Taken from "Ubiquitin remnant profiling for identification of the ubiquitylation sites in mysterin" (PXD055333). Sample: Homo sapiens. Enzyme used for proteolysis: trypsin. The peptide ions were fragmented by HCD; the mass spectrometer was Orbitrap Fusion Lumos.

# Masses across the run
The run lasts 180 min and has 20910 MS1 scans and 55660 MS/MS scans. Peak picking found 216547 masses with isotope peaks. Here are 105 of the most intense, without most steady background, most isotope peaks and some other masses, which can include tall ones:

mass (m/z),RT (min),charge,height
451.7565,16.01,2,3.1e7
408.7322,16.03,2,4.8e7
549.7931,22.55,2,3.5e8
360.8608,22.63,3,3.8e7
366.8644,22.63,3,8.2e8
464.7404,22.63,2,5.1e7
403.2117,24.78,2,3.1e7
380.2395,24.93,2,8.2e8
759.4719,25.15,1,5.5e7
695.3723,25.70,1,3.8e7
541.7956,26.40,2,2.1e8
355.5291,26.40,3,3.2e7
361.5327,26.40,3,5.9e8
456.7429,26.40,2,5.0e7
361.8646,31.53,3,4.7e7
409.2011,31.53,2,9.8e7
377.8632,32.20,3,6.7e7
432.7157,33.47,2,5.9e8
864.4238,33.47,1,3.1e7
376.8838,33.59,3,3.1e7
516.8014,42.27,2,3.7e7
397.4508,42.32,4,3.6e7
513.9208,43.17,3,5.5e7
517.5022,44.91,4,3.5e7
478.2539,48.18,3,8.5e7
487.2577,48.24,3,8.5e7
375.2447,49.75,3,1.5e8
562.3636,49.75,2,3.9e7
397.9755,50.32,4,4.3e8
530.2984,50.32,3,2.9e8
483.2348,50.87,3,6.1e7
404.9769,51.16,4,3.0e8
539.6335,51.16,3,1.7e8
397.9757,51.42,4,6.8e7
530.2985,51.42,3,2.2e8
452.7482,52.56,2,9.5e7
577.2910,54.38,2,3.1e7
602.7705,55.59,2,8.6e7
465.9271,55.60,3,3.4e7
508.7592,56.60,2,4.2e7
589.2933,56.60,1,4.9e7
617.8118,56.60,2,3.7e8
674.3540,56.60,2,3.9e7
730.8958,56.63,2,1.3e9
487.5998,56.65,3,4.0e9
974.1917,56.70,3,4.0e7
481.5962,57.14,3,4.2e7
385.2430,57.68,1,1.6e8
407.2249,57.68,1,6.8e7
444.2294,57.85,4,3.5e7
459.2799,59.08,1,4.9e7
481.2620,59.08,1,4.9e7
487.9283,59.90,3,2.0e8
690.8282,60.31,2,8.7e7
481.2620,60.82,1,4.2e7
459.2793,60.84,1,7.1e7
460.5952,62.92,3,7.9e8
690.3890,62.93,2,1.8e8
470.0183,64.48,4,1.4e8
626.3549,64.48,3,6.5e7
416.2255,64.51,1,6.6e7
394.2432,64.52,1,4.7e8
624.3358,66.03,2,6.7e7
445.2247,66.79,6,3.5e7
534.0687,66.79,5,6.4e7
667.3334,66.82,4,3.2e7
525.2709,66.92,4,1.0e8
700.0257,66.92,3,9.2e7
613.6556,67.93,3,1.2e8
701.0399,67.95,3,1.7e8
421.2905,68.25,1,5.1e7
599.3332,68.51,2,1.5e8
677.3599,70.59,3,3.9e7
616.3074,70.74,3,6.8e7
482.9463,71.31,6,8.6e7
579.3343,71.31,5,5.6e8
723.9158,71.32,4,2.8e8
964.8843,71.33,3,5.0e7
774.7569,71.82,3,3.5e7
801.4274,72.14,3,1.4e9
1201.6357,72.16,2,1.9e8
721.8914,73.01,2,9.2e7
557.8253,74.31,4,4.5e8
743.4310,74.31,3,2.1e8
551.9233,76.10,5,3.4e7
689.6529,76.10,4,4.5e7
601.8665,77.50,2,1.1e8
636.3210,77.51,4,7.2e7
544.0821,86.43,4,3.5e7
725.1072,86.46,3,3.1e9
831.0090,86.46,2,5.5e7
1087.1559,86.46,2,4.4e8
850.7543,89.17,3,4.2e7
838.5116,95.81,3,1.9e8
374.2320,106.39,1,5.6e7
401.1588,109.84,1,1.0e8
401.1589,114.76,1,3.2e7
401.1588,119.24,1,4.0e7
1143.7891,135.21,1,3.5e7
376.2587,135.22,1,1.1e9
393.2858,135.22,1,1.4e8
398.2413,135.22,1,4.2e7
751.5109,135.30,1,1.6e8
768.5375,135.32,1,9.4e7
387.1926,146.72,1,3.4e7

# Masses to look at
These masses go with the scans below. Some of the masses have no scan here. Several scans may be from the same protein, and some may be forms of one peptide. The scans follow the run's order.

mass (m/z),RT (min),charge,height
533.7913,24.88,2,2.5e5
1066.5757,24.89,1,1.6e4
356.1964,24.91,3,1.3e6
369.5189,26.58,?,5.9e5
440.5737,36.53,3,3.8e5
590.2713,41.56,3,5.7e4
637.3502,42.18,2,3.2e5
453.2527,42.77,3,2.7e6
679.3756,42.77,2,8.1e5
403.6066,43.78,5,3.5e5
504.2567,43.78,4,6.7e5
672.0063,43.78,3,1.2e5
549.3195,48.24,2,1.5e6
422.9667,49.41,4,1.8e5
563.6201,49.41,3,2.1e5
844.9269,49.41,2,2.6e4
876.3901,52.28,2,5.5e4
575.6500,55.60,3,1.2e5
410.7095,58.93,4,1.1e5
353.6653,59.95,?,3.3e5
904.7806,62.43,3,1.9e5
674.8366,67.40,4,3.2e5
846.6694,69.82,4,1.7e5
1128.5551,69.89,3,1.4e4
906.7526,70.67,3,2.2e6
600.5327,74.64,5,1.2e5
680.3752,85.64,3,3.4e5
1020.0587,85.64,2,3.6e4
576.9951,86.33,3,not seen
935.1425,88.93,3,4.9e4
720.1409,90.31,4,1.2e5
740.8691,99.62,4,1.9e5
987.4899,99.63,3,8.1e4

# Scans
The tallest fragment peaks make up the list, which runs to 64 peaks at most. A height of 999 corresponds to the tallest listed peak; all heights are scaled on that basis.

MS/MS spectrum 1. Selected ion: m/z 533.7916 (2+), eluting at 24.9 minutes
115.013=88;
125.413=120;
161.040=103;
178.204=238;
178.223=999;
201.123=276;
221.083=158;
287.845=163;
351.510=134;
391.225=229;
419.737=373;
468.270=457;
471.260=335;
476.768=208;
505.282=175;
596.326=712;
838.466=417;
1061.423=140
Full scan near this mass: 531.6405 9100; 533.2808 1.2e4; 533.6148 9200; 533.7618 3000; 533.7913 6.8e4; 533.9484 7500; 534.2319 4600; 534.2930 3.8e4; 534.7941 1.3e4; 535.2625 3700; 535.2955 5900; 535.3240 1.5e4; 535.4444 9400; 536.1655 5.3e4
Plausible peptides:
  DLK[GG]QGHVR	90%
Peak assignments: a2 = 201.123; y6(2+) = 419.737; y4 = 468.270; b3 = 471.260; y5 = 596.326; y6 = 838.466

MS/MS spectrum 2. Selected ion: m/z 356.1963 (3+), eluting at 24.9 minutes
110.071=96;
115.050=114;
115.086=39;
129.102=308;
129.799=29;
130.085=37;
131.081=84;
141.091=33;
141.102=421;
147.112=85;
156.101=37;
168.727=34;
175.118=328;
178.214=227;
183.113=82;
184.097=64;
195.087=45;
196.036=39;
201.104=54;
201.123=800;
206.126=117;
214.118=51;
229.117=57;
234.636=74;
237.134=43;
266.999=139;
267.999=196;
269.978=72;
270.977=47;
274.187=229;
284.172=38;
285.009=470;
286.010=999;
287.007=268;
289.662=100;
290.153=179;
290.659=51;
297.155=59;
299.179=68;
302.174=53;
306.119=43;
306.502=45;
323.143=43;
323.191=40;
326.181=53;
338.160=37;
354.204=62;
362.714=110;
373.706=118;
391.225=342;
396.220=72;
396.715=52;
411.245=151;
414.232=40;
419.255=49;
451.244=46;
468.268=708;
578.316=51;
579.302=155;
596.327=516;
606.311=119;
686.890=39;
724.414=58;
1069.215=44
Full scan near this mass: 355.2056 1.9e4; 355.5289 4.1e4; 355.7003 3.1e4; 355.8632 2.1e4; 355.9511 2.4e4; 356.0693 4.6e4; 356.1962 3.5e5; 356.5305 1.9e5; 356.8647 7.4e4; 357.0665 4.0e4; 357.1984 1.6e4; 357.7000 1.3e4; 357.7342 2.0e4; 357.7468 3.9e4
Plausible peptides:
  DLK[GG]QGHVR	99%
Peak assignments: imm. H = 110.071; y1 = 175.118; a2 = 201.123; y3(2+) = 206.126; b2 = 229.117; y4(2+) = 234.636; y2 = 274.187; y5-NH3(2+) = 290.153; internal-QGH = 323.143; y3 = 411.245; y4-NH3 = 451.244; y4 = 468.268; y5-NH3 = 579.302; y5 = 596.327

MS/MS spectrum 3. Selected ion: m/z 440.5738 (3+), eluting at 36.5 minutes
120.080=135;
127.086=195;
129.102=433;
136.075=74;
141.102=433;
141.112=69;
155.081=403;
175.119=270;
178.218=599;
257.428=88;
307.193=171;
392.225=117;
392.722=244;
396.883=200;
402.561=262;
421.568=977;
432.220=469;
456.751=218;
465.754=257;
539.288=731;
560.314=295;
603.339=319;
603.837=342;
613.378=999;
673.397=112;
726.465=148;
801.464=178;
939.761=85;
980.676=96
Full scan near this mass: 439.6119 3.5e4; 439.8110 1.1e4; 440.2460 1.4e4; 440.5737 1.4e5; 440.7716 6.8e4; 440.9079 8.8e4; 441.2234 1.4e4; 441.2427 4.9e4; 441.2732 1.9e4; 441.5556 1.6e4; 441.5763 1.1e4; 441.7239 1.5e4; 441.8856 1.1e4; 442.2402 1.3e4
Plausible peptides:
  K[GG]FEQLKQER	99%
Peak assignments: imm. F = 120.080; y1 = 175.119; y6-H2O(2+) = 392.225; y6-NH3(2+) = 392.722; y3 = 432.220; y7-H2O(2+) = 456.751; y7(2+) = 465.754; y8(2+) = 539.288; y4 = 560.314; y5 = 673.397; y6 = 801.464

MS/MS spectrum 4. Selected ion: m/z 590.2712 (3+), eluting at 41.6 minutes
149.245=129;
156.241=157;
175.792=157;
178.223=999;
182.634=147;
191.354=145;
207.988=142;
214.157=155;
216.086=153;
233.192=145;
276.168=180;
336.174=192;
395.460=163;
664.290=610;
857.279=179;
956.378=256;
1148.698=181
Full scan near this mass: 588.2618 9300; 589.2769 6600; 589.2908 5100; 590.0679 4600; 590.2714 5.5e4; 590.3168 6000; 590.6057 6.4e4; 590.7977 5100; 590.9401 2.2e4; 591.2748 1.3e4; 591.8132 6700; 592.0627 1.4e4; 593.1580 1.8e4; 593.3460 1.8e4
Plausible peptides:
  QLAEK[GG]EYEGSEDTR	60%
Peak assignments: a2 = 214.157; y2 = 276.168; y6 = 664.290; y8 = 956.378

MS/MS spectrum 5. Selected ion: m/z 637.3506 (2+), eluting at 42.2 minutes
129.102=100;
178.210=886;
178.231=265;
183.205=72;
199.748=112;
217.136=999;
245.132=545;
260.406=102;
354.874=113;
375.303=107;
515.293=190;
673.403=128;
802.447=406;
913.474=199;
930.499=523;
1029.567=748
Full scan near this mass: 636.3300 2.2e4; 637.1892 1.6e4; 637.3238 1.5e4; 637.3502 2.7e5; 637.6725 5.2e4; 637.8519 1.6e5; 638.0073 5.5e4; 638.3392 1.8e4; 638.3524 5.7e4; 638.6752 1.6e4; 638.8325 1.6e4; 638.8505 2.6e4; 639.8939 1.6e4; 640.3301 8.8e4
Plausible peptides:
  MIVQENK[GG]GLK	80%
  MIVQENKGLK[GG]	10%
Same sequence; the site is what is uncertain.
Peak assignments (best match): y1-H2O = 129.102; a2 = 217.136; b2 = 245.132; y8(2+) = 515.293; y5 = 673.403; y6 = 802.447; y7-NH3 = 913.474; y7 = 930.499; y8 = 1029.567

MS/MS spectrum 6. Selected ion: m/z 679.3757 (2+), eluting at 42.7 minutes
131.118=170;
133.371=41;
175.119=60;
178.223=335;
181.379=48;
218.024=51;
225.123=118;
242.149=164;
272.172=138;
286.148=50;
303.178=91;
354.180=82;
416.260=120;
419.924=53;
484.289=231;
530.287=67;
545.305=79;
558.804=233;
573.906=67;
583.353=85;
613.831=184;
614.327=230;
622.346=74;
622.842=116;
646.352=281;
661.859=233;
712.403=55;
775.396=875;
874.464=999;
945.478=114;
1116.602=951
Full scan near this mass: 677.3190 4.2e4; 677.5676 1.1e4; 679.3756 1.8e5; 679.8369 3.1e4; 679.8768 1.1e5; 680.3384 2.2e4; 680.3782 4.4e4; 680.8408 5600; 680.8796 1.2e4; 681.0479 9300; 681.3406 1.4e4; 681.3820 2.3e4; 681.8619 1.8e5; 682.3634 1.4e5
Plausible peptides:
  LQK[GG]VETEIQR	99%
Peak assignments: y1 = 175.119; b2-NH3 = 225.123; b2 = 242.149; y2-NH3 = 286.148; y2 = 303.178; y3 = 416.260; b3 = 484.289; y4 = 545.305; y8(2+) = 558.804; b4 = 583.353; y9-H2O(2+) = 613.831; y5 = 646.352; b5 = 712.403; y6 = 775.396; y7 = 874.464; y8 = 1116.602

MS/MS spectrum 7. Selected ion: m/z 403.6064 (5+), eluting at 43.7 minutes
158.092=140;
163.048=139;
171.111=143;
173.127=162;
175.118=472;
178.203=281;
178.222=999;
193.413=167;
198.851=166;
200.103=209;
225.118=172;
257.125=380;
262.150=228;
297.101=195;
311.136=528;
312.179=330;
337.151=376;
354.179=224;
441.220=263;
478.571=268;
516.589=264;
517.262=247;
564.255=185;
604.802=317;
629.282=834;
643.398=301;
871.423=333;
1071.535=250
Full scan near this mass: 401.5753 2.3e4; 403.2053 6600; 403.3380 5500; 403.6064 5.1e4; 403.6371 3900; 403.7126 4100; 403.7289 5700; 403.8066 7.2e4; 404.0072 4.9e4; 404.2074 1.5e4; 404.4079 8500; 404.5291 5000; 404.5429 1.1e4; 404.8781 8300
Plausible peptides:
  AQGPLPNQHSLK[GG]GMEHR	99%
Peak assignments: y1-NH3 = 158.092; y1 = 175.118; b2 = 200.103; b3 = 257.125; y2 = 312.179; b4-NH3 = 337.151; b4 = 354.179; y3 = 441.220; y12(3+) = 516.589; internal-PNQHS = 564.255; y9(2+) = 604.802; y5 = 629.282; y6 = 871.423; y8 = 1071.535

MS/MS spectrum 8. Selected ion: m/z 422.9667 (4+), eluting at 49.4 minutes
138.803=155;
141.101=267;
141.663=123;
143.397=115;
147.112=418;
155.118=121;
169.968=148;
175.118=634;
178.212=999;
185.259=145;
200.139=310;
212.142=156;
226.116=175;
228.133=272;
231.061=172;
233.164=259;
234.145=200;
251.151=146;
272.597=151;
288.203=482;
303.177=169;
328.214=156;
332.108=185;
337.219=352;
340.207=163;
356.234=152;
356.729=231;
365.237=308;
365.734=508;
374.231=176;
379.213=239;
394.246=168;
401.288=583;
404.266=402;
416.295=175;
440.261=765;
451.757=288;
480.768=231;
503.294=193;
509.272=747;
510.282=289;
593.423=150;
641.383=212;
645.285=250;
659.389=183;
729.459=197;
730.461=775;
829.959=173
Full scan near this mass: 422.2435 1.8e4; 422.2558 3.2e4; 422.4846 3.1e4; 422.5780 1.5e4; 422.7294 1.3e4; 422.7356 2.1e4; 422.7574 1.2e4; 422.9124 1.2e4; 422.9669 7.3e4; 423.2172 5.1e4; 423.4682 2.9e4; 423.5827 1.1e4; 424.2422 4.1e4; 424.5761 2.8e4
Plausible peptides:
  NLDDTIDDEK[GG]LRK	98%
Peak assignments: y1 = 147.112; a2 = 200.139; b2 = 228.133; y5(2+) = 394.246; y3 = 416.295; y6(2+) = 451.757; y7(2+) = 509.272

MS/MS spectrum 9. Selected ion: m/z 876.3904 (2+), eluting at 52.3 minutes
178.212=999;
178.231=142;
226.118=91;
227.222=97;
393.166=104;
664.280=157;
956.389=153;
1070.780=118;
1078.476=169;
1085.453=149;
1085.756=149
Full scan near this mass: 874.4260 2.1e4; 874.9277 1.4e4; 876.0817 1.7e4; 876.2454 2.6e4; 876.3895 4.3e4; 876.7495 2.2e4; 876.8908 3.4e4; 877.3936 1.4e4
Plausible peptides:
  [Gln->pyro-Glu]-QLAEK[GG]EYEGSEDTR	60%
Peak assignments: y6 = 664.280; y8 = 956.389; y9 = 1085.453

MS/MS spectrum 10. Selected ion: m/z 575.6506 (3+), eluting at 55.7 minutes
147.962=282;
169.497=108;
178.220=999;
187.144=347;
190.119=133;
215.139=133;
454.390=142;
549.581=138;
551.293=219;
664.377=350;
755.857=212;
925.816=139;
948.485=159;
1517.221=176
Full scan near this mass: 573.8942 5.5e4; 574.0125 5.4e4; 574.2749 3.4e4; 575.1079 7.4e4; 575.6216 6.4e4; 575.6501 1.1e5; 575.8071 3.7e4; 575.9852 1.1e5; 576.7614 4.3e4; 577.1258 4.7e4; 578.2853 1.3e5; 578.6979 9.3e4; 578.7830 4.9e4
Plausible peptides:
  TLHAQIIEK[GG]DAMIK	85%
  TLHAQIIEKDAMIK[GG]	5%
Same sequence; the site is what is uncertain.
Peak assignments (best match): a2 = 187.144; b2 = 215.139; b5 = 551.293; b6 = 664.377; y7 = 948.485

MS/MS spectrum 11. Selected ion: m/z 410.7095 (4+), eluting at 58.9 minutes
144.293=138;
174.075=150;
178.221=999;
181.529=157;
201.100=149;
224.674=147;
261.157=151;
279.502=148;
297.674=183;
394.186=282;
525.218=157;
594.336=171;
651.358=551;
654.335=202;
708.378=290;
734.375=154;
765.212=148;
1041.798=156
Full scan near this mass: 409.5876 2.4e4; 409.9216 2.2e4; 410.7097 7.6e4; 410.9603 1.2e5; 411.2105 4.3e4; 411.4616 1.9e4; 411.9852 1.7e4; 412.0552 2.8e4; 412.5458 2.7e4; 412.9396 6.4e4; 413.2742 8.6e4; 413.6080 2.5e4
Plausible peptides:
  FLGHAQMFGSFK[GG]R	90%
Peak assignments: b2 = 261.157; internal-GHAQ = 394.186; y4 = 651.358; b6 = 654.335; y5 = 708.378

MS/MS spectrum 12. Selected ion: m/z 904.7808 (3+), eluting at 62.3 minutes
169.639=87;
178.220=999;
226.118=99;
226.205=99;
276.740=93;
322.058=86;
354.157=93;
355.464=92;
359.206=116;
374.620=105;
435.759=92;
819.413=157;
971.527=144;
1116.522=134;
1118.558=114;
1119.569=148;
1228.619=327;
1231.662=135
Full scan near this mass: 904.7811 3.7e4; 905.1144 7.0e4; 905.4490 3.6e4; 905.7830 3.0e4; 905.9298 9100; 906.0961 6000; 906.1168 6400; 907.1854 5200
Plausible peptides:
  QEPQGQEIQSENLIM[Oxidation]EK[GG]QLSPR	60%
Peak assignments: y3 = 359.206; y7 = 971.527; y8 = 1118.558; y8+i = 1119.569; y9 = 1231.662

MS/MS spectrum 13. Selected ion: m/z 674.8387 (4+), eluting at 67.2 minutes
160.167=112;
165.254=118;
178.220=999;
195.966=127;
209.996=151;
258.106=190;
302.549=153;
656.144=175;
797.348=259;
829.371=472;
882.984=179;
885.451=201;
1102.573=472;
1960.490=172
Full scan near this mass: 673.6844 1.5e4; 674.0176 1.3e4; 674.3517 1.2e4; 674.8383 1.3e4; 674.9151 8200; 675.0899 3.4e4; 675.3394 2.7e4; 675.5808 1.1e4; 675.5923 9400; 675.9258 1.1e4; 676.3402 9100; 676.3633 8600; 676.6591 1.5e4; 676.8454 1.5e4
Plausible peptides:
  QEPQGQEIQSENLIMEK[GG]QLSPR	60%
Peak assignments: b2 = 258.106; b7 = 797.348; y14-NH3(2+) = 885.451; y8 = 1102.573

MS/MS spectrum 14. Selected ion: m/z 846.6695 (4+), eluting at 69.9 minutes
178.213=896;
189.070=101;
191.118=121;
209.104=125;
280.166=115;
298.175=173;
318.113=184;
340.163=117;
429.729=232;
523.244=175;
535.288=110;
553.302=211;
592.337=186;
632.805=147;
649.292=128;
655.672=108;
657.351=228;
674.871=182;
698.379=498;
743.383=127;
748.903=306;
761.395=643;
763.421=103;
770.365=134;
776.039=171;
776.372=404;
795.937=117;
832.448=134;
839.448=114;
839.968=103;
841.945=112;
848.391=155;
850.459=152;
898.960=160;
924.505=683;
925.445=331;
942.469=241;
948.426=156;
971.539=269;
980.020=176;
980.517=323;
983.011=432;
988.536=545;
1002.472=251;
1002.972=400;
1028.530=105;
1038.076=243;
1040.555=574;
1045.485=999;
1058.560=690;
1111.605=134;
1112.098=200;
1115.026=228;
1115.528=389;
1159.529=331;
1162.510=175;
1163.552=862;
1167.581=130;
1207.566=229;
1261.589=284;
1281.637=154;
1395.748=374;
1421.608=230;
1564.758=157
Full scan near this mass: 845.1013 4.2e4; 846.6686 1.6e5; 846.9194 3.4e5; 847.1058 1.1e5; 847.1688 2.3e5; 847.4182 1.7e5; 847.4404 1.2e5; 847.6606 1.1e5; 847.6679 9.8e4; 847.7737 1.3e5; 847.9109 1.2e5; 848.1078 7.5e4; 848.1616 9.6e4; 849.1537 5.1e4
Plausible peptides:
  AHPPVTSAPLSPPQPNDLYK[GG]NPTSSSEFYK	90%
Peak assignments: b2 = 209.104; internal-PVT-H2O = 280.166; internal-PVT = 298.175; internal-QPN = 340.163; b9(2+) = 429.729; y9(2+) = 523.244; internal-PPVTSA = 553.302; internal-PPQPND = 649.292; b8-H2O = 743.383; b8 = 761.395; y19(3+) = 776.039; y19(3+)+i = 776.372; y8 = 948.426; b10 = 971.539; y16(2+) = 1002.472; y16(2+)+i = 1002.972; b11-H2O = 1040.555; y9 = 1045.485; b11 = 1058.560; y18(2+) = 1115.026; y18(2+)+i = 1115.528; y10 = 1159.529; y19(2+) = 1163.552

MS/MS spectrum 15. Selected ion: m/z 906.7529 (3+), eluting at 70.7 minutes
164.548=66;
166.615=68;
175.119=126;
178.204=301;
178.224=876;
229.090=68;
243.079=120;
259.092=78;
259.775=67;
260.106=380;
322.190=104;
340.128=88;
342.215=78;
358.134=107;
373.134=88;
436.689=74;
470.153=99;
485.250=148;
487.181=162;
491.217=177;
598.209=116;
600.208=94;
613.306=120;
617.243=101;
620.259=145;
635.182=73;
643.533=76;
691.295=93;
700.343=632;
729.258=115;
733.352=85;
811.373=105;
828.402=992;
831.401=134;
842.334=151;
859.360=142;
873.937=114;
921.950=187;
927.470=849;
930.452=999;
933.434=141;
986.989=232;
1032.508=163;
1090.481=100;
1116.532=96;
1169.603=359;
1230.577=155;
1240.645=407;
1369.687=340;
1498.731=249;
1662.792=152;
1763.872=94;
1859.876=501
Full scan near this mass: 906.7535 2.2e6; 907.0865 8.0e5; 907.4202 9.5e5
Plausible peptides:
  MQNNEELPTYEEAK[GG]VQSQYFR	99%
Peak assignments: y1 = 175.119; b2-NH3 = 243.079; internal-EE = 259.092; b2 = 260.106; y2 = 322.190; internal-NNE-H2O = 340.128; internal-K[GG]V = 342.215; internal-NNE = 358.134; internal-NEE = 373.134; y3 = 485.250; internal-NNEE = 487.181; internal-PTYE = 491.217; b5-NH3 = 600.208; y4 = 613.306; internal-PTYEE = 620.259; internal-PTYEEA = 691.295; y5 = 700.343; b6-NH3 = 729.258; y6-NH3 = 811.373; y6 = 828.402; y12(2+) = 831.401; b7-NH3 = 842.334; b7 = 859.360; y7 = 927.470; y14(2+) = 930.452; y15(2+) = 986.989; y8 = 1169.603; y9 = 1240.645; y10 = 1369.687; y11 = 1498.731

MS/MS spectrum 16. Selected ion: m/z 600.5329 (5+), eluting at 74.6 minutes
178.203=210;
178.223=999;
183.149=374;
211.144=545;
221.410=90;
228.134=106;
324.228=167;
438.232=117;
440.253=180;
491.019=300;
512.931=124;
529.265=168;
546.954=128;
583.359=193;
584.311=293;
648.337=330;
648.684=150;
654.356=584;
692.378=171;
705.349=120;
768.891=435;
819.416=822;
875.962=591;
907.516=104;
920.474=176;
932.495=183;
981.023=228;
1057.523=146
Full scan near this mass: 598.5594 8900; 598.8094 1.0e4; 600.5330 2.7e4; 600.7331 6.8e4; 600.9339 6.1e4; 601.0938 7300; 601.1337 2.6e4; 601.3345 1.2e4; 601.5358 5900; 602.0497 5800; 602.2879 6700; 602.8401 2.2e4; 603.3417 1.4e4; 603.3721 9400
Plausible peptides:
  QDLVK[GG]AGVLPLLTGAITHHGHHTDVVR	90%
Peak assignments: internal-LP-CO = 183.149; internal-LP = 211.144; internal-AGV = 228.134; internal-LPL = 324.228; b4-H2O = 438.232; y14(3+) = 512.931; y9(2+) = 529.265; y16(3+) = 584.311; y18(3+) = 654.356; y14(2+) = 768.891; y15(2+) = 819.416; y16(2+) = 875.962; b8-H2O = 907.516; y8 = 920.474; y17(2+) = 932.495; y18(2+) = 981.023; y9 = 1057.523

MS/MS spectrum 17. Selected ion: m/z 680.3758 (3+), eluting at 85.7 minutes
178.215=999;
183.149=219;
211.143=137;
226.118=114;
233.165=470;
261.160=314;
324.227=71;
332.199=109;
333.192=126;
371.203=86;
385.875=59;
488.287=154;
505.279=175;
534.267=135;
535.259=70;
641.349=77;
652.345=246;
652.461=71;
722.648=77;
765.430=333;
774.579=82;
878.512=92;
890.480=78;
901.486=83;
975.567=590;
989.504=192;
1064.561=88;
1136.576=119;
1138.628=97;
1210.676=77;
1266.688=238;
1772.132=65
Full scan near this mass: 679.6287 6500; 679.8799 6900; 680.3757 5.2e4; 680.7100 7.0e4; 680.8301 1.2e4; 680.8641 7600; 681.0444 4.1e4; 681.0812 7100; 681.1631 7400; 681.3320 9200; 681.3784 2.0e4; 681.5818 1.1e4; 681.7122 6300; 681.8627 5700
Plausible peptides:
  FLAAQK[GG]GAYPIIFTAWK	99%
Peak assignments: internal-PI-CO = 183.149; internal-PI = 211.143; a2 = 233.165; b2 = 261.160; internal-PII = 324.227; b3 = 332.199; y2 = 333.192; internal-QK[GG] = 371.203; y8(2+) = 488.287; y4 = 505.279; internal-K[GG]GAY = 534.267; y5 = 652.345; y6 = 765.430; y7 = 878.512; b8 = 901.486; y8 = 975.567; b9 = 1064.561; y9 = 1138.628; y11 = 1266.688

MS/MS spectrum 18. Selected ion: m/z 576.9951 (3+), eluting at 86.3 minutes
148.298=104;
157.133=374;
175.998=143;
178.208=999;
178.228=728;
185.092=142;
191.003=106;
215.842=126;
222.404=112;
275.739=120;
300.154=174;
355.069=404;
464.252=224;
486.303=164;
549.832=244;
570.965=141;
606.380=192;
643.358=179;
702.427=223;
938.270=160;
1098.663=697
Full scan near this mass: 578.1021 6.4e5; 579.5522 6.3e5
Plausible peptides:
  ALDMSLPSLVLK[GG]ATR	90%
Peak assignments: a2 = 157.133; b3 = 300.154; y9(2+) = 549.832; y10(2+) = 606.380; y5 = 702.427; y9 = 1098.663

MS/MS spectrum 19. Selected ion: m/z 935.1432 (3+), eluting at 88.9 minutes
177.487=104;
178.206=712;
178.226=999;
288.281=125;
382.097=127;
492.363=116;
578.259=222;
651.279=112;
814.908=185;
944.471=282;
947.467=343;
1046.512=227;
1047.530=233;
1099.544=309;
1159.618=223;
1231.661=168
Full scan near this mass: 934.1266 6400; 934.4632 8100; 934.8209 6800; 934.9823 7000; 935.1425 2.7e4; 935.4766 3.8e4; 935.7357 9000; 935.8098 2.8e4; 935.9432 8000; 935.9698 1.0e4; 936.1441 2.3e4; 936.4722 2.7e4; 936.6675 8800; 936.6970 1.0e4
Plausible peptides:
  [Gln->pyro-Glu]-QVYVDKVEK[GG]MQQALVQLQAAC[Carbamidomethyl]EK	55%
Peak assignments: y5 = 578.259; b8 = 944.471; y8 = 947.467; y9 = 1046.512; y10 = 1159.618

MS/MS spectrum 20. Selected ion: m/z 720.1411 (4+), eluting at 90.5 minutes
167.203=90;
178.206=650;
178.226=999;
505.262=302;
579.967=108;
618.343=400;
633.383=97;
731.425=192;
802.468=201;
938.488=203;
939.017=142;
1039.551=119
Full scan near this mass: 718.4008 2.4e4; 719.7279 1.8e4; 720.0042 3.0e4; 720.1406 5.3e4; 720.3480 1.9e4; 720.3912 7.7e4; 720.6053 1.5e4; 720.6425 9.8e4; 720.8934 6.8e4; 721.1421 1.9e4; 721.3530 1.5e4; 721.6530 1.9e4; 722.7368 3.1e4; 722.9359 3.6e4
Plausible peptides:
  NLVAHGQAFSK[GG]PILDLGAEALIMQAR	60%
Peak assignments: y4 = 505.262; y5 = 618.343; y6 = 731.425; y7 = 802.468; b9 = 938.488

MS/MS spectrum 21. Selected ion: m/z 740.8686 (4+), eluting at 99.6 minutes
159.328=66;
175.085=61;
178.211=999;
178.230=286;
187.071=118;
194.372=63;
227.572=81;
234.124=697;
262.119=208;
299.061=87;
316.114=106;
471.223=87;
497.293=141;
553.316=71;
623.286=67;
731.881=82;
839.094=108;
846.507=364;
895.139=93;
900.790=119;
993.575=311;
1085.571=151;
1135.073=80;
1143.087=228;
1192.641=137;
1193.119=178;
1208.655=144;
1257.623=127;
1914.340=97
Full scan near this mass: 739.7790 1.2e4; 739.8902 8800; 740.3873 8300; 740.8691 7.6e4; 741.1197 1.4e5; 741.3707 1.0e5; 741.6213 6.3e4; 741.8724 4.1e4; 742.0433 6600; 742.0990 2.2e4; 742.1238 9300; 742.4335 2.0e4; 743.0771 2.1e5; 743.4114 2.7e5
Plausible peptides:
  NFGEEVDDESLKELFSQFGK[GG]TLSVK	90%
Peak assignments: internal-GE = 187.071; a2 = 234.124; b2 = 262.119; internal-GEE = 316.114; y8(2+) = 497.293; y7 = 846.507; y8 = 993.575; y18(2+) = 1085.571; y19(2+) = 1143.087; y20(2+) = 1192.641; y10 = 1208.655

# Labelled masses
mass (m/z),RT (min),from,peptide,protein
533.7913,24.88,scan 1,DLK[GG]QGHVR,AMOT
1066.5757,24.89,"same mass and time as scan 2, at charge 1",DLK[GG]QGHVR,AMOT
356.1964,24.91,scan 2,DLK[GG]QGHVR,AMOT
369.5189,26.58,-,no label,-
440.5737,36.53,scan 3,K[GG]FEQLKQER,PABPC4
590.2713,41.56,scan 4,QLAEK[GG]EYEGSEDTR (uncertain),"AMOT, if the peptide is right"
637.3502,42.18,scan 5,MIVQENK[GG]GLK (site uncertain),ARMC6
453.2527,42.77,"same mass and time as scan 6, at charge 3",LQK[GG]VETEIQR,AMOT
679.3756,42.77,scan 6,LQK[GG]VETEIQR,AMOT
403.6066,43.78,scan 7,AQGPLPNQHSLK[GG]GMEHR,AMOT
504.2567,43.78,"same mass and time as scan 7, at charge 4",AQGPLPNQHSLK[GG]GMEHR,AMOT
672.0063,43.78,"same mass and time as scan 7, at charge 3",AQGPLPNQHSLK[GG]GMEHR,AMOT
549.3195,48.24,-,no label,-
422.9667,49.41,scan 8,NLDDTIDDEK[GG]LRK,PABPC4
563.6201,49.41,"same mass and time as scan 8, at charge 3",NLDDTIDDEK[GG]LRK,PABPC4
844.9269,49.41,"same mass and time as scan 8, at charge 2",NLDDTIDDEK[GG]LRK,PABPC4
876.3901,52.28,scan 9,[Gln->pyro-Glu]-QLAEK[GG]EYEGSEDTR (uncertain),"AMOT, if the peptide is right"
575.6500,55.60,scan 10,TLHAQIIEK[GG]DAMIK (site uncertain),AMOT
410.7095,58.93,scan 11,FLGHAQMFGSFK[GG]R,PIK3C2A
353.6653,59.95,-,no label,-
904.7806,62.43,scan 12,QEPQGQEIQSENLIM[Oxidation]EK[GG]QLSPR (uncertain),"AMOT, if the peptide is right"
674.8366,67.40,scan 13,QEPQGQEIQSENLIMEK[GG]QLSPR (uncertain),"AMOT, if the peptide is right"
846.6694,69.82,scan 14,AHPPVTSAPLSPPQPNDLYK[GG]NPTSSSEFYK,AMOT
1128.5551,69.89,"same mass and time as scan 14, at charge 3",AHPPVTSAPLSPPQPNDLYK[GG]NPTSSSEFYK,AMOT
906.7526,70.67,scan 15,MQNNEELPTYEEAK[GG]VQSQYFR,AMOT
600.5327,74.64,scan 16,QDLVK[GG]AGVLPLLTGAITHHGHHTDVVR,ARMC6
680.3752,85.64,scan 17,FLAAQK[GG]GAYPIIFTAWK,ARMC6
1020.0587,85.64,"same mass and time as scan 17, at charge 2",FLAAQK[GG]GAYPIIFTAWK,ARMC6
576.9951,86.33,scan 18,ALDMSLPSLVLK[GG]ATR,PTPN13
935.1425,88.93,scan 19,[Gln->pyro-Glu]-QVYVDKVEK[GG]MQQALVQLQAAC[Carbamidomethyl]EK (uncertain),"AMOT, if the peptide is right"
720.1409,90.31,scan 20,NLVAHGQAFSK[GG]PILDLGAEALIMQAR (uncertain),"ARMC6, if the peptide is right"
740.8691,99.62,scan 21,NFGEEVDDESLKELFSQFGK[GG]TLSVK,PABPC4
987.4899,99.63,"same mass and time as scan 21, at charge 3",NFGEEVDDESLKELFSQFGK[GG]TLSVK,PABPC4

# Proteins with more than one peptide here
- Scans 1, 2, 6, 7, 10, 14 and 15: 6 peptides of Angiomotin (AMOT, Q4VCS5). These scans cover residues 100-120, 165-172, 190-236, 462-471 and 750-763 of its 1084 residues. Scans 4, 9, 12, 13 and 19 may belong here too.
- Scans 3, 8 and 21: 3 peptides of Polyadenylate-binding protein 4 (PABPC4, Q13310). These scans cover residues 197-221, 279-287 and 300-312 of its 644 residues.
- Scans 5, 16 and 17: 3 peptides of Armadillo repeat-containing protein 6 (ARMC6, Q6NXE6). These scans cover residues 129-145, 214-240 and 268-277 of its 501 residues. Scan 20 may belong here too.